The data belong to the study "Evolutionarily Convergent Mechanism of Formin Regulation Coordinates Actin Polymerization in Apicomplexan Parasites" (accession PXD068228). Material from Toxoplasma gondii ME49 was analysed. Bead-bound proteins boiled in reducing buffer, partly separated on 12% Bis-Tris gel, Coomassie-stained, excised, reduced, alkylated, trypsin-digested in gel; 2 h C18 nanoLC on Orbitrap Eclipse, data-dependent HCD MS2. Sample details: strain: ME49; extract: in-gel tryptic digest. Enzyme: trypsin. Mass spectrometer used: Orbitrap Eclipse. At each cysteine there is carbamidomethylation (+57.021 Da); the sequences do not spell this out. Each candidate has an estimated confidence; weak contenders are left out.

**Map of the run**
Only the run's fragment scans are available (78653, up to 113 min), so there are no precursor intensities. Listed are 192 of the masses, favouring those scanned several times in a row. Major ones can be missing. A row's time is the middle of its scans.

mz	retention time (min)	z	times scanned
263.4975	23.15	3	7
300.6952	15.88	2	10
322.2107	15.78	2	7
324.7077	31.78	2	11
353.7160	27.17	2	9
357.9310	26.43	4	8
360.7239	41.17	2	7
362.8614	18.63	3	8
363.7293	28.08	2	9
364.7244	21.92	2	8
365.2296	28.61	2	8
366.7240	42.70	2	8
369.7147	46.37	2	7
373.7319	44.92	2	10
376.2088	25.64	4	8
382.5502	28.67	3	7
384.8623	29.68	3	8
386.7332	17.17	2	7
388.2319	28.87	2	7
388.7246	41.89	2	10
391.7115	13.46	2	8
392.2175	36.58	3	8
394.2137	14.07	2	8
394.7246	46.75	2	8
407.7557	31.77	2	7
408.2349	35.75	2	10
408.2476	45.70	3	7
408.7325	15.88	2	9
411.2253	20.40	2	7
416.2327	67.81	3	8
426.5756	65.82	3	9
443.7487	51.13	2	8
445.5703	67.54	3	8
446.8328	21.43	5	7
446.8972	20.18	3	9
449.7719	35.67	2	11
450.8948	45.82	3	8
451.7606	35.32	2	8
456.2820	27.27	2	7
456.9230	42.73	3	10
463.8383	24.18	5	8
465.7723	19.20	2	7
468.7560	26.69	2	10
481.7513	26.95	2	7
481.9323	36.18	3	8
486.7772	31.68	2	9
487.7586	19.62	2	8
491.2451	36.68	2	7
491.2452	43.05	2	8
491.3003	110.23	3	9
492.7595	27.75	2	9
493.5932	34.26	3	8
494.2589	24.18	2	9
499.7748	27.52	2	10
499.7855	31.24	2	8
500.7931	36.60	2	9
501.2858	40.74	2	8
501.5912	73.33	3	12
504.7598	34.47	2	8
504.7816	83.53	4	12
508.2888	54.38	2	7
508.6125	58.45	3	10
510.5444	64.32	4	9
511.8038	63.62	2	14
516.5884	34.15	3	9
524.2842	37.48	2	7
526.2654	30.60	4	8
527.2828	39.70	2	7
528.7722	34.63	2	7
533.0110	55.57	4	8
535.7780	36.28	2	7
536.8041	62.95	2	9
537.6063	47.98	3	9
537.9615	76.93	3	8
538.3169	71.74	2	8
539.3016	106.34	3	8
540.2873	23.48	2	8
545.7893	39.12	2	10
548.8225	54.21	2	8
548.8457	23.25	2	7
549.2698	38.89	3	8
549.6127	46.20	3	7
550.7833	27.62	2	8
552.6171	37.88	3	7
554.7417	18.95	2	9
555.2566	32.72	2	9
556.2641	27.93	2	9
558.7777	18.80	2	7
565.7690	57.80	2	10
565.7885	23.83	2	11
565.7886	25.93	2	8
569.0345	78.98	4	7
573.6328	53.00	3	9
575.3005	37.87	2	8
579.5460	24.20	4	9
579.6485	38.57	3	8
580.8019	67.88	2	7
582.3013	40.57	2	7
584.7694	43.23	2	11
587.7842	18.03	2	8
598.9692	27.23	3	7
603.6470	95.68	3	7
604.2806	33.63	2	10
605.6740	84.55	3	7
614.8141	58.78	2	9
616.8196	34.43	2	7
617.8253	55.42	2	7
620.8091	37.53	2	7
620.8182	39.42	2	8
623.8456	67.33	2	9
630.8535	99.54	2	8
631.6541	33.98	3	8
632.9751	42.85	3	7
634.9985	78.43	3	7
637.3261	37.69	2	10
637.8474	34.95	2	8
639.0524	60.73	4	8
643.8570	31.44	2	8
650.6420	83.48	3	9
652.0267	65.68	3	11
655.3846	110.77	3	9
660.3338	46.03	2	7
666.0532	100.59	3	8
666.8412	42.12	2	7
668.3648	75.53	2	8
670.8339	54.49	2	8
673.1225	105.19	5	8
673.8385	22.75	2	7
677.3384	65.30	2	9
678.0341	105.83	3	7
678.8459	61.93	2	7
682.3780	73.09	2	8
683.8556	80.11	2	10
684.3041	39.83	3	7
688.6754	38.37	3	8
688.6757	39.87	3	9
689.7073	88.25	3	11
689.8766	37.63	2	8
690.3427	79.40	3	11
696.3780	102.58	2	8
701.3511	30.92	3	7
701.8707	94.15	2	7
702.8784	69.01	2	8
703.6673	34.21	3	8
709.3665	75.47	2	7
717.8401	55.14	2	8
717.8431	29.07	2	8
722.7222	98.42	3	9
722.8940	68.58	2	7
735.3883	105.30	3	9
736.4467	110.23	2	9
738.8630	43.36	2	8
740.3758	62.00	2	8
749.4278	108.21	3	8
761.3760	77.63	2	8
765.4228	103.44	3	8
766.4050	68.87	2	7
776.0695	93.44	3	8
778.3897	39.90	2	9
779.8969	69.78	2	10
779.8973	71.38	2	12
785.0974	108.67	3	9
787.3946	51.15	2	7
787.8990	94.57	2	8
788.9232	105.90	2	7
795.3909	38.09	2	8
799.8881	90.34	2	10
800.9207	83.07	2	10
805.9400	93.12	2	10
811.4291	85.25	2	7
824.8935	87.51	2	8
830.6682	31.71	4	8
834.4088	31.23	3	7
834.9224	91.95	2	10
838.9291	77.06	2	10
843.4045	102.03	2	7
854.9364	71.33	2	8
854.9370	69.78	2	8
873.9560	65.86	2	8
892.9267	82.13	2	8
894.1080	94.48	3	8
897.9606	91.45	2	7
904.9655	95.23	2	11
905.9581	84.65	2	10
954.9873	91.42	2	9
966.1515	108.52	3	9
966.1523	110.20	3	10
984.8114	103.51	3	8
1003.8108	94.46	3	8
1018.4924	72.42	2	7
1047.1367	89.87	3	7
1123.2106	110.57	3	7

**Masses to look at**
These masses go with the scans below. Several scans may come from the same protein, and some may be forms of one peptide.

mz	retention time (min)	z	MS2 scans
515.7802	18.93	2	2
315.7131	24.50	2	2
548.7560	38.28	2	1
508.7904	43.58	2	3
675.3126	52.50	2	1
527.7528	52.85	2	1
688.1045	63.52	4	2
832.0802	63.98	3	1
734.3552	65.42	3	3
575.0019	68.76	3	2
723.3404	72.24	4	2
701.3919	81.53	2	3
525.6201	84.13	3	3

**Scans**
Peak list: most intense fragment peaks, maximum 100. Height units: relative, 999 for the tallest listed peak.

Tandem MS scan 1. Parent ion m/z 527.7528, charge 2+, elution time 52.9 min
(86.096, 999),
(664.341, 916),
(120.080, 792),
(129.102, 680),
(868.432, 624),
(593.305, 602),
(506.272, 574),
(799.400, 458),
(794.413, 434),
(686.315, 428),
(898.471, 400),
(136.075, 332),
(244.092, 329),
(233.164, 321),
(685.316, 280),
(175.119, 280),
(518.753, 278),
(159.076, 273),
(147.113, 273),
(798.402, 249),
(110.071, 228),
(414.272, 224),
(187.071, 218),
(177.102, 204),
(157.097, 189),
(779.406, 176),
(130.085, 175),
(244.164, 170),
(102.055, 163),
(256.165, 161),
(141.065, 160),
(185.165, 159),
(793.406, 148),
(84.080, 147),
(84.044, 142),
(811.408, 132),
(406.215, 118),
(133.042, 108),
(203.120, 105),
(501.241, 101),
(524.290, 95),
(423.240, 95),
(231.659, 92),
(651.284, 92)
Labelled peaks:
y6 664.341
imm. F 120.080
y8 868.432
y5 593.305
y4 506.272
b3 244.092
y1 175.119
a2 159.076
b2 187.071
imm. E 102.055
y7-H2O 793.406
imm. E-H2O 84.044
y7 811.408
Candidate: GEGFASPFSR
Match confidence: 99%
Other candidates: none

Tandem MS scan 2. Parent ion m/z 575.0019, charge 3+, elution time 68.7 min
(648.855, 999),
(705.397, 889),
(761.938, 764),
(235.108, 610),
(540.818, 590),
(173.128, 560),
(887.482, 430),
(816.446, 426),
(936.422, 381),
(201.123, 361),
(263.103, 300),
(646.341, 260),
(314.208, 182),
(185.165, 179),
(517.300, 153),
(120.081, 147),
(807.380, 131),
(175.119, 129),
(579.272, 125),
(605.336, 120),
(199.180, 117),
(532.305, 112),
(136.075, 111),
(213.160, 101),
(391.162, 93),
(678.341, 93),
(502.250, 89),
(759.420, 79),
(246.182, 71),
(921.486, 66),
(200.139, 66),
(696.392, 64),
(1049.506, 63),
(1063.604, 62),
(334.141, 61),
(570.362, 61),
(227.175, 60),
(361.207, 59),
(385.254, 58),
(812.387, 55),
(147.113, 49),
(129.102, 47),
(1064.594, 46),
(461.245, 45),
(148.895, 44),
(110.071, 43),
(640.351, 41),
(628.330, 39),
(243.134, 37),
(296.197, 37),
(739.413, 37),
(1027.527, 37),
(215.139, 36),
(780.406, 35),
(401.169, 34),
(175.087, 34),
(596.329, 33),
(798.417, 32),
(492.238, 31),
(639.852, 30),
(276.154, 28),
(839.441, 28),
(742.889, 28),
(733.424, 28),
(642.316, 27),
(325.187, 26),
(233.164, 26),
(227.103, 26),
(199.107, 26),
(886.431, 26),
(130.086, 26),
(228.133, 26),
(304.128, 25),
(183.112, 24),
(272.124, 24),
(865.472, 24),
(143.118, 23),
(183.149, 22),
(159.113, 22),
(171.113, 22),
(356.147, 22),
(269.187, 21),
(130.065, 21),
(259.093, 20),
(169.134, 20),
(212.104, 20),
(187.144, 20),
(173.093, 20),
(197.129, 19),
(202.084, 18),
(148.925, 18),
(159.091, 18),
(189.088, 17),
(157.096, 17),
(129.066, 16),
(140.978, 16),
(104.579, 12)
Labelled peaks:
y11++ 648.855
y12++ 705.397
y13++ 761.938
y9++ 540.818
a2 173.128
b2 201.123
b3 314.208
y1 175.119
y10++ 605.336
internal-LL-CO 199.180
y9-NH3++ 532.305
internal-NL-CO 200.139
y12-H2O++ 696.392
y9-NH3 1063.604
internal-LL 227.175
y3 385.254
y11-H2O++ isotope 640.351
b3-H2O 296.197
internal-LT 215.139
y10-H2O++ 596.329
y11-H2O++ 639.852
internal-PNL 325.187
internal-EP 227.103
internal-EP-CO 199.107
internal-NL 228.133
b2-H2O 183.112
internal-PN 212.104
internal-LT-CO 187.144
internal-LT-H2O 197.129
Candidate: SLLLSEPNLTNRPLR
Match confidence: 99%
Other candidates: none

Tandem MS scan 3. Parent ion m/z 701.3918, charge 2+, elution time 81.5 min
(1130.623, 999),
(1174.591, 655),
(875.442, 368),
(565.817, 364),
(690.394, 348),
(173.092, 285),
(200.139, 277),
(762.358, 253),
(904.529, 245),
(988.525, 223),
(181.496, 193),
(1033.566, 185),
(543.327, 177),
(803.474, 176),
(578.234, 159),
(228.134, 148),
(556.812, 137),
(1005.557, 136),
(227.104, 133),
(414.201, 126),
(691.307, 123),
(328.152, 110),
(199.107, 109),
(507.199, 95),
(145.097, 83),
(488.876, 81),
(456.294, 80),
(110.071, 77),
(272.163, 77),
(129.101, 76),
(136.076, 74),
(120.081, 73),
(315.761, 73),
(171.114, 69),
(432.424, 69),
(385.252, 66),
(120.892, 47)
Labelled peaks:
y10 1130.623
y10++ 565.817
y6 690.394
b2 173.092
y8 904.529
y9 1033.566
y5 543.327
y7 803.474
y10-H2O++ 556.812
internal-PE 227.104
internal-PET 328.152
internal-PE-CO 199.107
a2 145.097
y4 456.294
b3 272.163
imm. F 120.081
internal-AV 171.114
y3 385.252
Candidate: TAVPETLFSAPLR
Match confidence: 99%
Other candidates: none
Probably co-isolated: NIGEIIALAGCDR/2 at m/z 701.36, with b2 228.134, b4 414.201, y4 507.199, y5 578.234, y7 762.358, y8 875.442, y9 988.525, y11 1174.591

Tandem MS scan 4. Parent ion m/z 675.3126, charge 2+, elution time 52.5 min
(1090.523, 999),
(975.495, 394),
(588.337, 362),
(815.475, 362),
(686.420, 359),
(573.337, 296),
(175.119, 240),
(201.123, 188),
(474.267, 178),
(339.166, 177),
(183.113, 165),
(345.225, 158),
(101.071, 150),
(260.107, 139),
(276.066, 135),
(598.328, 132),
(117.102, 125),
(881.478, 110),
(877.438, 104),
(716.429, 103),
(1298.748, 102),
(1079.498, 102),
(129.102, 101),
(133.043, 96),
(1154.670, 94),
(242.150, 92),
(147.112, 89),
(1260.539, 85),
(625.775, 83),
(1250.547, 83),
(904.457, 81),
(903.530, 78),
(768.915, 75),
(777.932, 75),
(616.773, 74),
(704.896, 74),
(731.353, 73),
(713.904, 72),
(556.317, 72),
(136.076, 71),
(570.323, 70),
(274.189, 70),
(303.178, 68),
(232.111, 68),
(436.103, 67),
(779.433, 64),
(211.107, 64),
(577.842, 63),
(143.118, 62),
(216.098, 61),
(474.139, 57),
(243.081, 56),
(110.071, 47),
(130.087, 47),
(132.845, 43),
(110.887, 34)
Labelled peaks:
y9 1090.523
y8 975.495
y6 686.420
y5 573.337
y1 175.119
y4 474.267
y3 345.225
b2 260.107
internal-CD 276.066
imm. C(cam) 133.043
y10++ 625.775
y10 1250.547
y10-H2O++ 616.773
y2 274.189
a2 232.111
Candidate: VCDCELVEAVR
Match confidence: 99%
Other candidates: none

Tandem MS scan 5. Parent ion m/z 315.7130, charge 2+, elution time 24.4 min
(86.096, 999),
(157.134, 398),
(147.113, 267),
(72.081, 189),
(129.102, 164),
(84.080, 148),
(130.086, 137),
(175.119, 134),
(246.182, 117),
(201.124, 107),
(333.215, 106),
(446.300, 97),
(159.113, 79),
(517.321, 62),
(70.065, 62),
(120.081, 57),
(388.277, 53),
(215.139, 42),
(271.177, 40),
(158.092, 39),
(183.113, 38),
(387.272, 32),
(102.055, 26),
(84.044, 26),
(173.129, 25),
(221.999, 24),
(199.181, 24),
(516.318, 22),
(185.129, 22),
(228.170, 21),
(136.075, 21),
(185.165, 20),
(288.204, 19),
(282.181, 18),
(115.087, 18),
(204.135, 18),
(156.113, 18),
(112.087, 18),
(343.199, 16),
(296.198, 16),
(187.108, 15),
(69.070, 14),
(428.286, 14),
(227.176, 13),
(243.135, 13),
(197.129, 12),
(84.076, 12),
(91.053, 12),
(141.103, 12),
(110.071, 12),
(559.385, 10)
Labelled peaks: no assignments
Candidate: no peptide assigned

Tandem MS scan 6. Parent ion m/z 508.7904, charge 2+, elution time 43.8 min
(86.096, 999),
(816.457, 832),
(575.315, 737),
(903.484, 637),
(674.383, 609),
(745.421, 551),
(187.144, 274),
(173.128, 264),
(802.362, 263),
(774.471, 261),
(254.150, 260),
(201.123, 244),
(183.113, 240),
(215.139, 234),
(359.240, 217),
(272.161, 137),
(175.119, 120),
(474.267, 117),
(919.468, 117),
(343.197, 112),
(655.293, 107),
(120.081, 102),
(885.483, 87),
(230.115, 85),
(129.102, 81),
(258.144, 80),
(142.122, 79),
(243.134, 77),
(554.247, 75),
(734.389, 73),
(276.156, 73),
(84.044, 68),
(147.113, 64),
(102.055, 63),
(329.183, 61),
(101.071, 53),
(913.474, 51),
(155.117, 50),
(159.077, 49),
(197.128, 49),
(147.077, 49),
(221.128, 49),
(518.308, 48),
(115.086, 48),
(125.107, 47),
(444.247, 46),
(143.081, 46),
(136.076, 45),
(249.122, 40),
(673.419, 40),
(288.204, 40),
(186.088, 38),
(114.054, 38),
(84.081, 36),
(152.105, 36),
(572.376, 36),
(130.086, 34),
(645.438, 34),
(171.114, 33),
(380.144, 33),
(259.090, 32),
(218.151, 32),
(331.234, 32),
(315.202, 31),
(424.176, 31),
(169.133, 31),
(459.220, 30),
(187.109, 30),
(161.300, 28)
Labelled peaks:
imm. L/I 86.096
y8 816.457
y5 575.315
y9 903.484
y6 674.383
y7 745.421
a2 173.128
b3-H2O 254.150
b2 201.123
b2-H2O 183.113
y3 359.240
b3 272.161
y1 175.119
y4 474.267
b4 343.197
y9-H2O 885.483
internal-SAA 230.115
y6-NH3++ 329.183
internal-SA 159.077
internal-AA-CO 115.086
internal-AA 143.081
y2 288.204
internal-AV 171.114
a4 315.202
Candidate: LSAAVTDAIR
Match confidence: 99%
Other candidates: none

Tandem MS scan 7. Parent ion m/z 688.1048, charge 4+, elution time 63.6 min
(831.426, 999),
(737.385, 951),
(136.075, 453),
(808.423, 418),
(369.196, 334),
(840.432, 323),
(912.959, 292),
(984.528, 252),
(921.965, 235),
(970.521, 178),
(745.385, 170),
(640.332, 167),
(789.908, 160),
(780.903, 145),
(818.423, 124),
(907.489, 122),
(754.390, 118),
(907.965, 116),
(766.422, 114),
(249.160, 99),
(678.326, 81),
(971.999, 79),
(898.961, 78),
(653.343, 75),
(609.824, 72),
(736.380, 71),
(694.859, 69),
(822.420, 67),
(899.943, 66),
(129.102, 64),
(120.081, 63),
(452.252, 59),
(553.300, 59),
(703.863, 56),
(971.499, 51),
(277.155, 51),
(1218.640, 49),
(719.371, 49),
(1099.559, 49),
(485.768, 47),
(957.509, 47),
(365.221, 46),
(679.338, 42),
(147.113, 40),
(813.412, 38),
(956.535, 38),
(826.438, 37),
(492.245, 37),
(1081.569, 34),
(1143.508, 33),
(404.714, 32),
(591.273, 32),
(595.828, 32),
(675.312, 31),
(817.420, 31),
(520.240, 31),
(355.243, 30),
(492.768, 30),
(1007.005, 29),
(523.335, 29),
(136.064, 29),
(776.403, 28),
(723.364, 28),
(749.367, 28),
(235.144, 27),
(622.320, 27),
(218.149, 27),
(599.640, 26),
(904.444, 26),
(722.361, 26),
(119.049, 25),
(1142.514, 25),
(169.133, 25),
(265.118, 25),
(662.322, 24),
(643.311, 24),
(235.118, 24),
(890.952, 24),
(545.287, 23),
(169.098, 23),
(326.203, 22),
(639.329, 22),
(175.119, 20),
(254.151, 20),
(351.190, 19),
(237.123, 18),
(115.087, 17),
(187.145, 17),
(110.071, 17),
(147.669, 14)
Labelled peaks:
b16-H2O++ 831.426
y7 737.385
imm. Y 136.075
y8 808.423
y7++ 369.196
b16++ 840.432
b17-H2O++ 912.959
b9 984.528
b17++ 921.965
b14-H2O++ 745.385
y6 640.332
b15++ 789.908
b15-H2O++ 780.903
y9 907.489
b14++ 754.390
b7 766.422
b18++ isotope 971.999
b12++ 653.343
b11++ 609.824
b13-H2O++ 694.859
y1-H2O 129.102
b2-NH3++ 120.081
y4 452.252
y5 553.300
b13++ 703.863
b18++ 971.499
y5++ 277.155
b11 1218.640
y7-H2O 719.371
y3 365.221
y1 147.113
a9 956.535
b10 1081.569
y8++ 404.714
internal-PSTSF 520.240
b3 355.243
b9++ 492.768
b19++ 1007.005
b5 523.335
y6-H2O 622.320
y2 218.149
internal-TY 265.118
internal-PH 235.118
internal-PA 169.098
b6++ 326.203
internal-TY-CO 237.123
imm. H 110.071
Candidate: VRVPAQDFAPHSTTATYVAPSTSFAK
Match confidence: 99%
Other candidates: none

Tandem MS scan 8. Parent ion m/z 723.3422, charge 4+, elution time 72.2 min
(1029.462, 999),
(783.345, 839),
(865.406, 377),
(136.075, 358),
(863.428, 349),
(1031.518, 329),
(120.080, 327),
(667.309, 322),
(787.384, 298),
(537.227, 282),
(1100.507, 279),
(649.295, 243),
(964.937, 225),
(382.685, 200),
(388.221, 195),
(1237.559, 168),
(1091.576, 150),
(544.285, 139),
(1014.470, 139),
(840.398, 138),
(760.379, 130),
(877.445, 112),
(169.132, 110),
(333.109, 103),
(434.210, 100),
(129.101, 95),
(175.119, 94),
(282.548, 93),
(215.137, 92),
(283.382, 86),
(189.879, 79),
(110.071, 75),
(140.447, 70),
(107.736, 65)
Labelled peaks:
y11 1029.462
y16++ 783.345
imm. Y 136.075
b8 863.428
b10-H2O 1031.518
b6 667.309
internal-PACHA 537.227
y12 1100.507
b6-H2O 649.295
y19++ 964.937
b7++ 382.685
y13 1237.559
y6 544.285
y20++ 1014.470
y1 175.119
imm. H 110.071
Candidate: DHLDVSPVVSYLPACHAPSGEDGGPASR
Match confidence: 90%
Other candidates: none

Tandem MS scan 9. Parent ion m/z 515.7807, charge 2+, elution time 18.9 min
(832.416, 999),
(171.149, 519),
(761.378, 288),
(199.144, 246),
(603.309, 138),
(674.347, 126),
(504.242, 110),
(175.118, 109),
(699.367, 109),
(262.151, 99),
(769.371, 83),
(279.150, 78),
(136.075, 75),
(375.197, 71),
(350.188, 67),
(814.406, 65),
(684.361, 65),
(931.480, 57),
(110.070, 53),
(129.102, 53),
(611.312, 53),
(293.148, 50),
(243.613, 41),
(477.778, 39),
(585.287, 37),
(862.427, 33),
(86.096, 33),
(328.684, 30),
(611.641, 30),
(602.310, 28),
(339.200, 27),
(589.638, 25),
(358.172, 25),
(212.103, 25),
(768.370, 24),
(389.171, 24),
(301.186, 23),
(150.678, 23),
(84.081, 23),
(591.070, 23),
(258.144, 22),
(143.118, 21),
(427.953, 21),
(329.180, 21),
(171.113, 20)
Labelled peaks:
y8 832.416
a2 171.149
y7 761.378
b2 199.144
y5 603.309
y6 674.347
y4 504.242
y1 175.118
y3 375.197
y8-H2O 814.406
y9 931.480
b4-H2O 339.200
y3-NH3 358.172
internal-VAS 258.144
internal-VA-CO 143.118
internal-VASA 329.180
internal-VA 171.113
Candidate: VVASAVEAER
Match confidence: 99%
Other candidates: none
Probably co-isolated: HGHGPVVYPTEAGPK/3 at m/z 515.93, with y3 301.186, b6 585.287, y6 602.310, b7 684.361, y7 699.367, y8 862.427

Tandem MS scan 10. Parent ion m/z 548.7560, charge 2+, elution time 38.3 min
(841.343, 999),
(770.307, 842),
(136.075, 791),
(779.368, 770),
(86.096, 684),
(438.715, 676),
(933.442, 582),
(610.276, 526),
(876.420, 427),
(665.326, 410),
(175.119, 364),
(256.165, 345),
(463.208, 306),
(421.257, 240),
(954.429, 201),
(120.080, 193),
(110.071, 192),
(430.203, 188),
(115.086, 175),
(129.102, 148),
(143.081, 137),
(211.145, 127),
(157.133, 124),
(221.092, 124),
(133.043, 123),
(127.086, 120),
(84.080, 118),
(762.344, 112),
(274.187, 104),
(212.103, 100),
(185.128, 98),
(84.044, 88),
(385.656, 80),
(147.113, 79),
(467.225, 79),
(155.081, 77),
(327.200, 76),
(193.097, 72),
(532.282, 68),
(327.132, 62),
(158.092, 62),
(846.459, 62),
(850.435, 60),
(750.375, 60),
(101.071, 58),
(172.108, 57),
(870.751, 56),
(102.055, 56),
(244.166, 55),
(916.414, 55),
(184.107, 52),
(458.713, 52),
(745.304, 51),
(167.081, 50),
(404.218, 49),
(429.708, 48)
Labelled peaks:
y7 841.343
y6 770.307
imm. L/I 86.096
y5 610.276
y1 175.119
b3 256.165
y4 463.208
y8 954.429
imm. F 120.080
a2 115.086
b2 143.081
internal-AL-CO 157.133
imm. C(cam) 133.043
internal-AL 185.128
y6++ 385.656
b4 327.200
y1-NH3 158.092
Candidate: AALACFGCAR
Match confidence: 95%
Other candidates: none
Probably co-isolated: YGPNDEFVR/2 at m/z 548.76, with b2 221.092, y2 274.187, y3 421.257, y5 665.326, y6 779.368, y7 876.420, y8 933.442

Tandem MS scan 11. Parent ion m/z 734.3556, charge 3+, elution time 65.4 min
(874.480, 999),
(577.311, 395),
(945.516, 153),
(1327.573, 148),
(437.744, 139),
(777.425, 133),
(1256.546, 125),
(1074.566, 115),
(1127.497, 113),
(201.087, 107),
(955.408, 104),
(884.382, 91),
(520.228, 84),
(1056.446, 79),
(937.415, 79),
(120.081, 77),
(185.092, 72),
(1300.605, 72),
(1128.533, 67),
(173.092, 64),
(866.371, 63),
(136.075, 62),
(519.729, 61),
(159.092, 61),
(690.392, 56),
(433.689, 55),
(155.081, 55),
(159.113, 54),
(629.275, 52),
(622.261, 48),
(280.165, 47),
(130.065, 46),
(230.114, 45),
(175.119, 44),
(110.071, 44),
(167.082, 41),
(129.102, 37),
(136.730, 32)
Labelled peaks:
y8 874.480
y5 577.311
y9 945.516
b13 1327.573
y8++ 437.744
y7 777.425
b12 1256.546
y10 1074.566
b11 1127.497
internal-EA 201.087
b9 955.408
b8 884.382
b10-NH3++ 520.228
b10 1056.446
b9-H2O 937.415
imm. F 120.081
internal-PS 185.092
internal-AT 173.092
b8-H2O 866.371
b10-H2O++ 519.729
y6 690.392
b8-H2O++ 433.689
internal-GP 155.081
y1 175.119
internal-PS-H2O 167.082
Candidate: EEDARGPEATAEAPSLPGFTR
Match confidence: 99%
Other candidates: none

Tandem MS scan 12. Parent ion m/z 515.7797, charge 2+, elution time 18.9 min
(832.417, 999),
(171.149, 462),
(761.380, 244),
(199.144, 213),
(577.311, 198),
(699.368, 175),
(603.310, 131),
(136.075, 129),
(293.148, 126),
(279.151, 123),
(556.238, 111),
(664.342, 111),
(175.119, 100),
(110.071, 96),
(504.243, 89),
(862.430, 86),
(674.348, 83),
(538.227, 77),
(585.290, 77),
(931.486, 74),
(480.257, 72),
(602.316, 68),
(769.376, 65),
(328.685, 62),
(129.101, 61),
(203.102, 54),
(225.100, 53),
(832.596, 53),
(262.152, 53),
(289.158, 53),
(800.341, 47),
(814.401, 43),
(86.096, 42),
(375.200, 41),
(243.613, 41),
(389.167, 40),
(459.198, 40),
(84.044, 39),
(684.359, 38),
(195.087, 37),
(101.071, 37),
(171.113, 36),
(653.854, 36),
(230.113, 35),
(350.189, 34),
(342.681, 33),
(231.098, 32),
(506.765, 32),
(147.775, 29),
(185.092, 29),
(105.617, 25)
The same precursor as scan 9 and at about the same time. Recurring here: that scan's y1, y3, y4, y5, y6, y7, y8 and y9.
Labelled peaks:
y8 832.417
a2 171.149
y7 761.380
b2 199.144
y5 603.310
y1 175.119
y4 504.243
y6 674.348
y9 931.486
y8-H2O 814.401
y3 375.200
imm. E-H2O 84.044
internal-VA 171.113
internal-ASA 230.113
Candidate: VVASAVEAER
Match confidence: 99%
Other candidates: none
Probably co-isolated: HGHGPVVYPTEAGPK/3 at m/z 515.93, with b2 195.087, b4 389.167, b6 585.290, y6 602.316, b7 684.359, y7 699.368, y8 862.430

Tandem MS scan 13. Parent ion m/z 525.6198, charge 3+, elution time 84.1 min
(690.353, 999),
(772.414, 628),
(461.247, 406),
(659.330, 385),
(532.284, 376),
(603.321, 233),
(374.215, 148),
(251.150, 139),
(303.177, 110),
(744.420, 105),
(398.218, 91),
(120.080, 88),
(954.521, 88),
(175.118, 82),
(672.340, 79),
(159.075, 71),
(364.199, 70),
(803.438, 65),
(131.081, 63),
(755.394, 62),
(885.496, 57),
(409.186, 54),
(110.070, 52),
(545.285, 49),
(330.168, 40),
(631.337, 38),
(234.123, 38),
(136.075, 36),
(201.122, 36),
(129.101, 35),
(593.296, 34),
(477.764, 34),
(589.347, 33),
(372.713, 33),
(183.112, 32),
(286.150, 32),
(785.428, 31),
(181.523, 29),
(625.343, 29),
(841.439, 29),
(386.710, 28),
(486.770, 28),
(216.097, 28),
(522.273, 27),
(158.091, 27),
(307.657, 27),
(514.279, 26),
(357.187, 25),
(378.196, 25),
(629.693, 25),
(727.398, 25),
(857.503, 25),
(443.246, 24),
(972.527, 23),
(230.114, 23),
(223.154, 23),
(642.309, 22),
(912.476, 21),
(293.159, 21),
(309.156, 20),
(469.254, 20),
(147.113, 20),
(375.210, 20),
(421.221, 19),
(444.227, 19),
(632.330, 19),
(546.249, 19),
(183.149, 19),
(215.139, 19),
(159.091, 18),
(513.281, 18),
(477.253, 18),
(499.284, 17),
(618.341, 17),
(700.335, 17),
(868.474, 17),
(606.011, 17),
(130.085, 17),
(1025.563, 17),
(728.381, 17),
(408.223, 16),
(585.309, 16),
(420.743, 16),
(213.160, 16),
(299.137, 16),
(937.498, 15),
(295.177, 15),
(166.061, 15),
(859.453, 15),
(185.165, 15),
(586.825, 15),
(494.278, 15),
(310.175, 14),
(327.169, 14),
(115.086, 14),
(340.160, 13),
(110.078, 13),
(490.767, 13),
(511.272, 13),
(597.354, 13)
Labelled peaks:
y8 690.353
b6 772.414
y5 461.247
b5 659.330
y6 532.284
y7 603.321
y4 374.215
b2 251.150
y3 303.177
a6 744.420
b3 398.218
imm. F 120.080
b8-H2O 954.521
y1 175.118
y8-H2O 672.340
internal-SA 159.075
y9 803.438
internal-SA-CO 131.081
b6-NH3 755.394
b7 885.496
internal-FFN 409.186
imm. H 110.070
b4 545.285
b5++ 330.168
a5 631.337
internal-LS 201.122
b8-H2O++ 477.764
internal-LS-H2O 183.112
y3-NH3 286.150
y9-H2O 785.428
b6++ 386.710
b8++ 486.770
internal-SAG 216.097
internal-FFNL 522.273
y1-NH3 158.091
y6-H2O 514.279
y4-NH3 357.187
b6-NH3++ 378.196
a7 857.503
b8 972.527
internal-SAA 230.114
a2 223.154
b5-NH3 642.309
y7-H2O++ 293.159
internal-HFFN 546.249
b9-H2O++ 513.281
b7-NH3 868.474
b9-H2O 1025.563
y7-H2O 585.309
Candidate: LHFFNLLSAASAGAR
Match confidence: 99%
Other candidates: none

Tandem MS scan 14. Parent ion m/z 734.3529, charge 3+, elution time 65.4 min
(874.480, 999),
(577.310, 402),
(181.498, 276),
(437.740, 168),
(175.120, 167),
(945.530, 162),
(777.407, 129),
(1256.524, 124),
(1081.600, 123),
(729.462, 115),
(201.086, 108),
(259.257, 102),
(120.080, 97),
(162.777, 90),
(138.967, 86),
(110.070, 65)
Same precursor as scan 11 and at about the same time. Shared peaks include scan 11's b12, y1, y5, y8, y8++ and y9.
Labelled peaks:
y8 874.480
y5 577.310
y8++ 437.740
y1 175.120
y9 945.530
b12 1256.524
internal-EA 201.086
imm. F 120.080
Candidate: EEDARGPEATAEAPSLPGFTR
Match confidence: 60%
Other candidates: none

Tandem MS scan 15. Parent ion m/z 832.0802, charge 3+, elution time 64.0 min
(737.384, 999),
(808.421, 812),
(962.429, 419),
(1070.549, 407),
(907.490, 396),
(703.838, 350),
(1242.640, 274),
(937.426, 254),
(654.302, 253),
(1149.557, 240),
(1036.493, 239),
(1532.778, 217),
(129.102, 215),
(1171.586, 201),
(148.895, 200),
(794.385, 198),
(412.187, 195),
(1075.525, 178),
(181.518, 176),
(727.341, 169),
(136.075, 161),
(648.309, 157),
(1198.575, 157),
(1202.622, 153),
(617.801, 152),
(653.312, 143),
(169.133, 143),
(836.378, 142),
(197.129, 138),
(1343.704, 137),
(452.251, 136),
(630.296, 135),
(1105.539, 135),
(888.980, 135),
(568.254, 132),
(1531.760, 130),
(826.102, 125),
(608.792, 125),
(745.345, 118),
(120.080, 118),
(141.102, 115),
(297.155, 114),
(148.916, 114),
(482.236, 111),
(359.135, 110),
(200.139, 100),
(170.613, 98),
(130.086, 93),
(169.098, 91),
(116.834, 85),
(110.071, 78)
Compared with scan 7, the neutral mass is about 255.17 Da lighter. Shared peaks include scan 7's y4, y7, y8 and y9. Moved by the same mass, divided by the ion's charge: that scan's b11++ to 482.236 (b9++ here), b17++ to 794.385 (b15++ here).
Labelled peaks:
y7 737.384
y8 808.421
y10 1070.549
y9 907.490
b14-H2O++ 703.838
y12 1242.640
y22++ 1149.557
y1-H2O 129.102
b15++ 794.385
internal-PAQD 412.187
imm. Y 136.075
b12-H2O++ 617.801
b13-H2O++ 653.312
a2 169.133
b2 197.129
y4 452.251
y15 1531.760
imm. F 120.080
internal-PA-CO 141.102
internal-PAQ 297.155
b9++ 482.236
y2-H2O 200.139
y1-NH3 130.086
internal-PA 169.098
imm. H 110.071
Candidate: VPAQDFAPHSTTATYVAPSTSFAK
Match confidence: 90%
Other candidates: none

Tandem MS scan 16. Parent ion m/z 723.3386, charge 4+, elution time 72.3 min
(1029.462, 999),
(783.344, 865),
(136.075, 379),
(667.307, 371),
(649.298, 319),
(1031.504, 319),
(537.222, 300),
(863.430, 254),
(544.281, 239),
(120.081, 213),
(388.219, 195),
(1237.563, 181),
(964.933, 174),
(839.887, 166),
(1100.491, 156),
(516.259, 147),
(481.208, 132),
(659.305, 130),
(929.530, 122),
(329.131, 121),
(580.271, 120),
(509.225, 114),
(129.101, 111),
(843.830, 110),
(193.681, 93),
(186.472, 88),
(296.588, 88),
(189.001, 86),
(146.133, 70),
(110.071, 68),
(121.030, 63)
The same precursor as scan 8 and at about the same time. Recurring here: scan 8's b6, b8, y6, y11, y12, y13, y16++ and y19++.
Labelled peaks:
y11 1029.462
y16++ 783.344
imm. Y 136.075
b6 667.307
b6-H2O 649.298
b10-H2O 1031.504
internal-PACHA 537.222
b8 863.430
y6 544.281
y13 1237.563
y19++ 964.933
y17++ 839.887
y12 1100.491
b10-H2O++ 516.259
b4 481.208
y7 659.305
internal-PAC 329.131
b5 580.271
imm. H 110.071
Candidate: DHLDVSPVVSYLPACHAPSGEDGGPASR
Match confidence: 90%
Other candidates: none

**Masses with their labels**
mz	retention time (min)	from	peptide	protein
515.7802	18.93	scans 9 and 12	VVASAVEAER	Actin-like protein ALP3b (A0A7J6JUW3)
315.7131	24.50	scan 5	unlabelled	-
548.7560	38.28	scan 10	AALACFGCAR	Actin-like protein ALP3b (A0A7J6JUW3)
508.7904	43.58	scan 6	LSAAVTDAIR	Actin-like protein ALP3b (A0A7J6JUW3)
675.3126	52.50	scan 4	VCDCELVEAVR	Actin-like protein ALP3b (A0A7J6JUW3)
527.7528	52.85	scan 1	GEGFASPFSR	Uncharacterized protein (A0A125YFD7)
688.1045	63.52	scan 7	VRVPAQDFAPHSTTATYVAPSTSFAK	Uncharacterized protein (A0A125YFD7)
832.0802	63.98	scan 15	VPAQDFAPHSTTATYVAPSTSFAK	Uncharacterized protein (A0A125YFD7)
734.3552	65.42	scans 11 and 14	EEDARGPEATAEAPSLPGFTR	Actin-like protein ALP3b (A0A7J6JUW3)
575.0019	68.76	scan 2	SLLLSEPNLTNRPLR	Actin-like protein ALP3b (A0A7J6JUW3)
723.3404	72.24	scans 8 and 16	DHLDVSPVVSYLPACHAPSGEDGGPASR	Actin-like protein ALP3b (A0A7J6JUW3)
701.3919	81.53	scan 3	TAVPETLFSAPLR	Actin-like protein ALP3b (A0A7J6JUW3)
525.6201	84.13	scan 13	LHFFNLLSAASAGAR	Actin-like protein ALP3b (A0A7J6JUW3)

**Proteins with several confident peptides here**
- Scans 1, 7 and 15: 3 peptides of Uncharacterized protein (TGME49_305930, A0A125YFD7). These scans cover residues 14-39 and 144-153 of its 234 residues.
- Scans 2, 3, 4, 6, 8, 9, 10, 11, 12, 13 and 16: 9 peptides of Actin-like protein ALP3b (TGRH88_062760, A0A7J6JUW3). These scans cover residues 83-110, 182-196, 218-227, 324-344, 460-497, 507-517 and 588-597 of its 638 residues. Scan 14 may belong here too.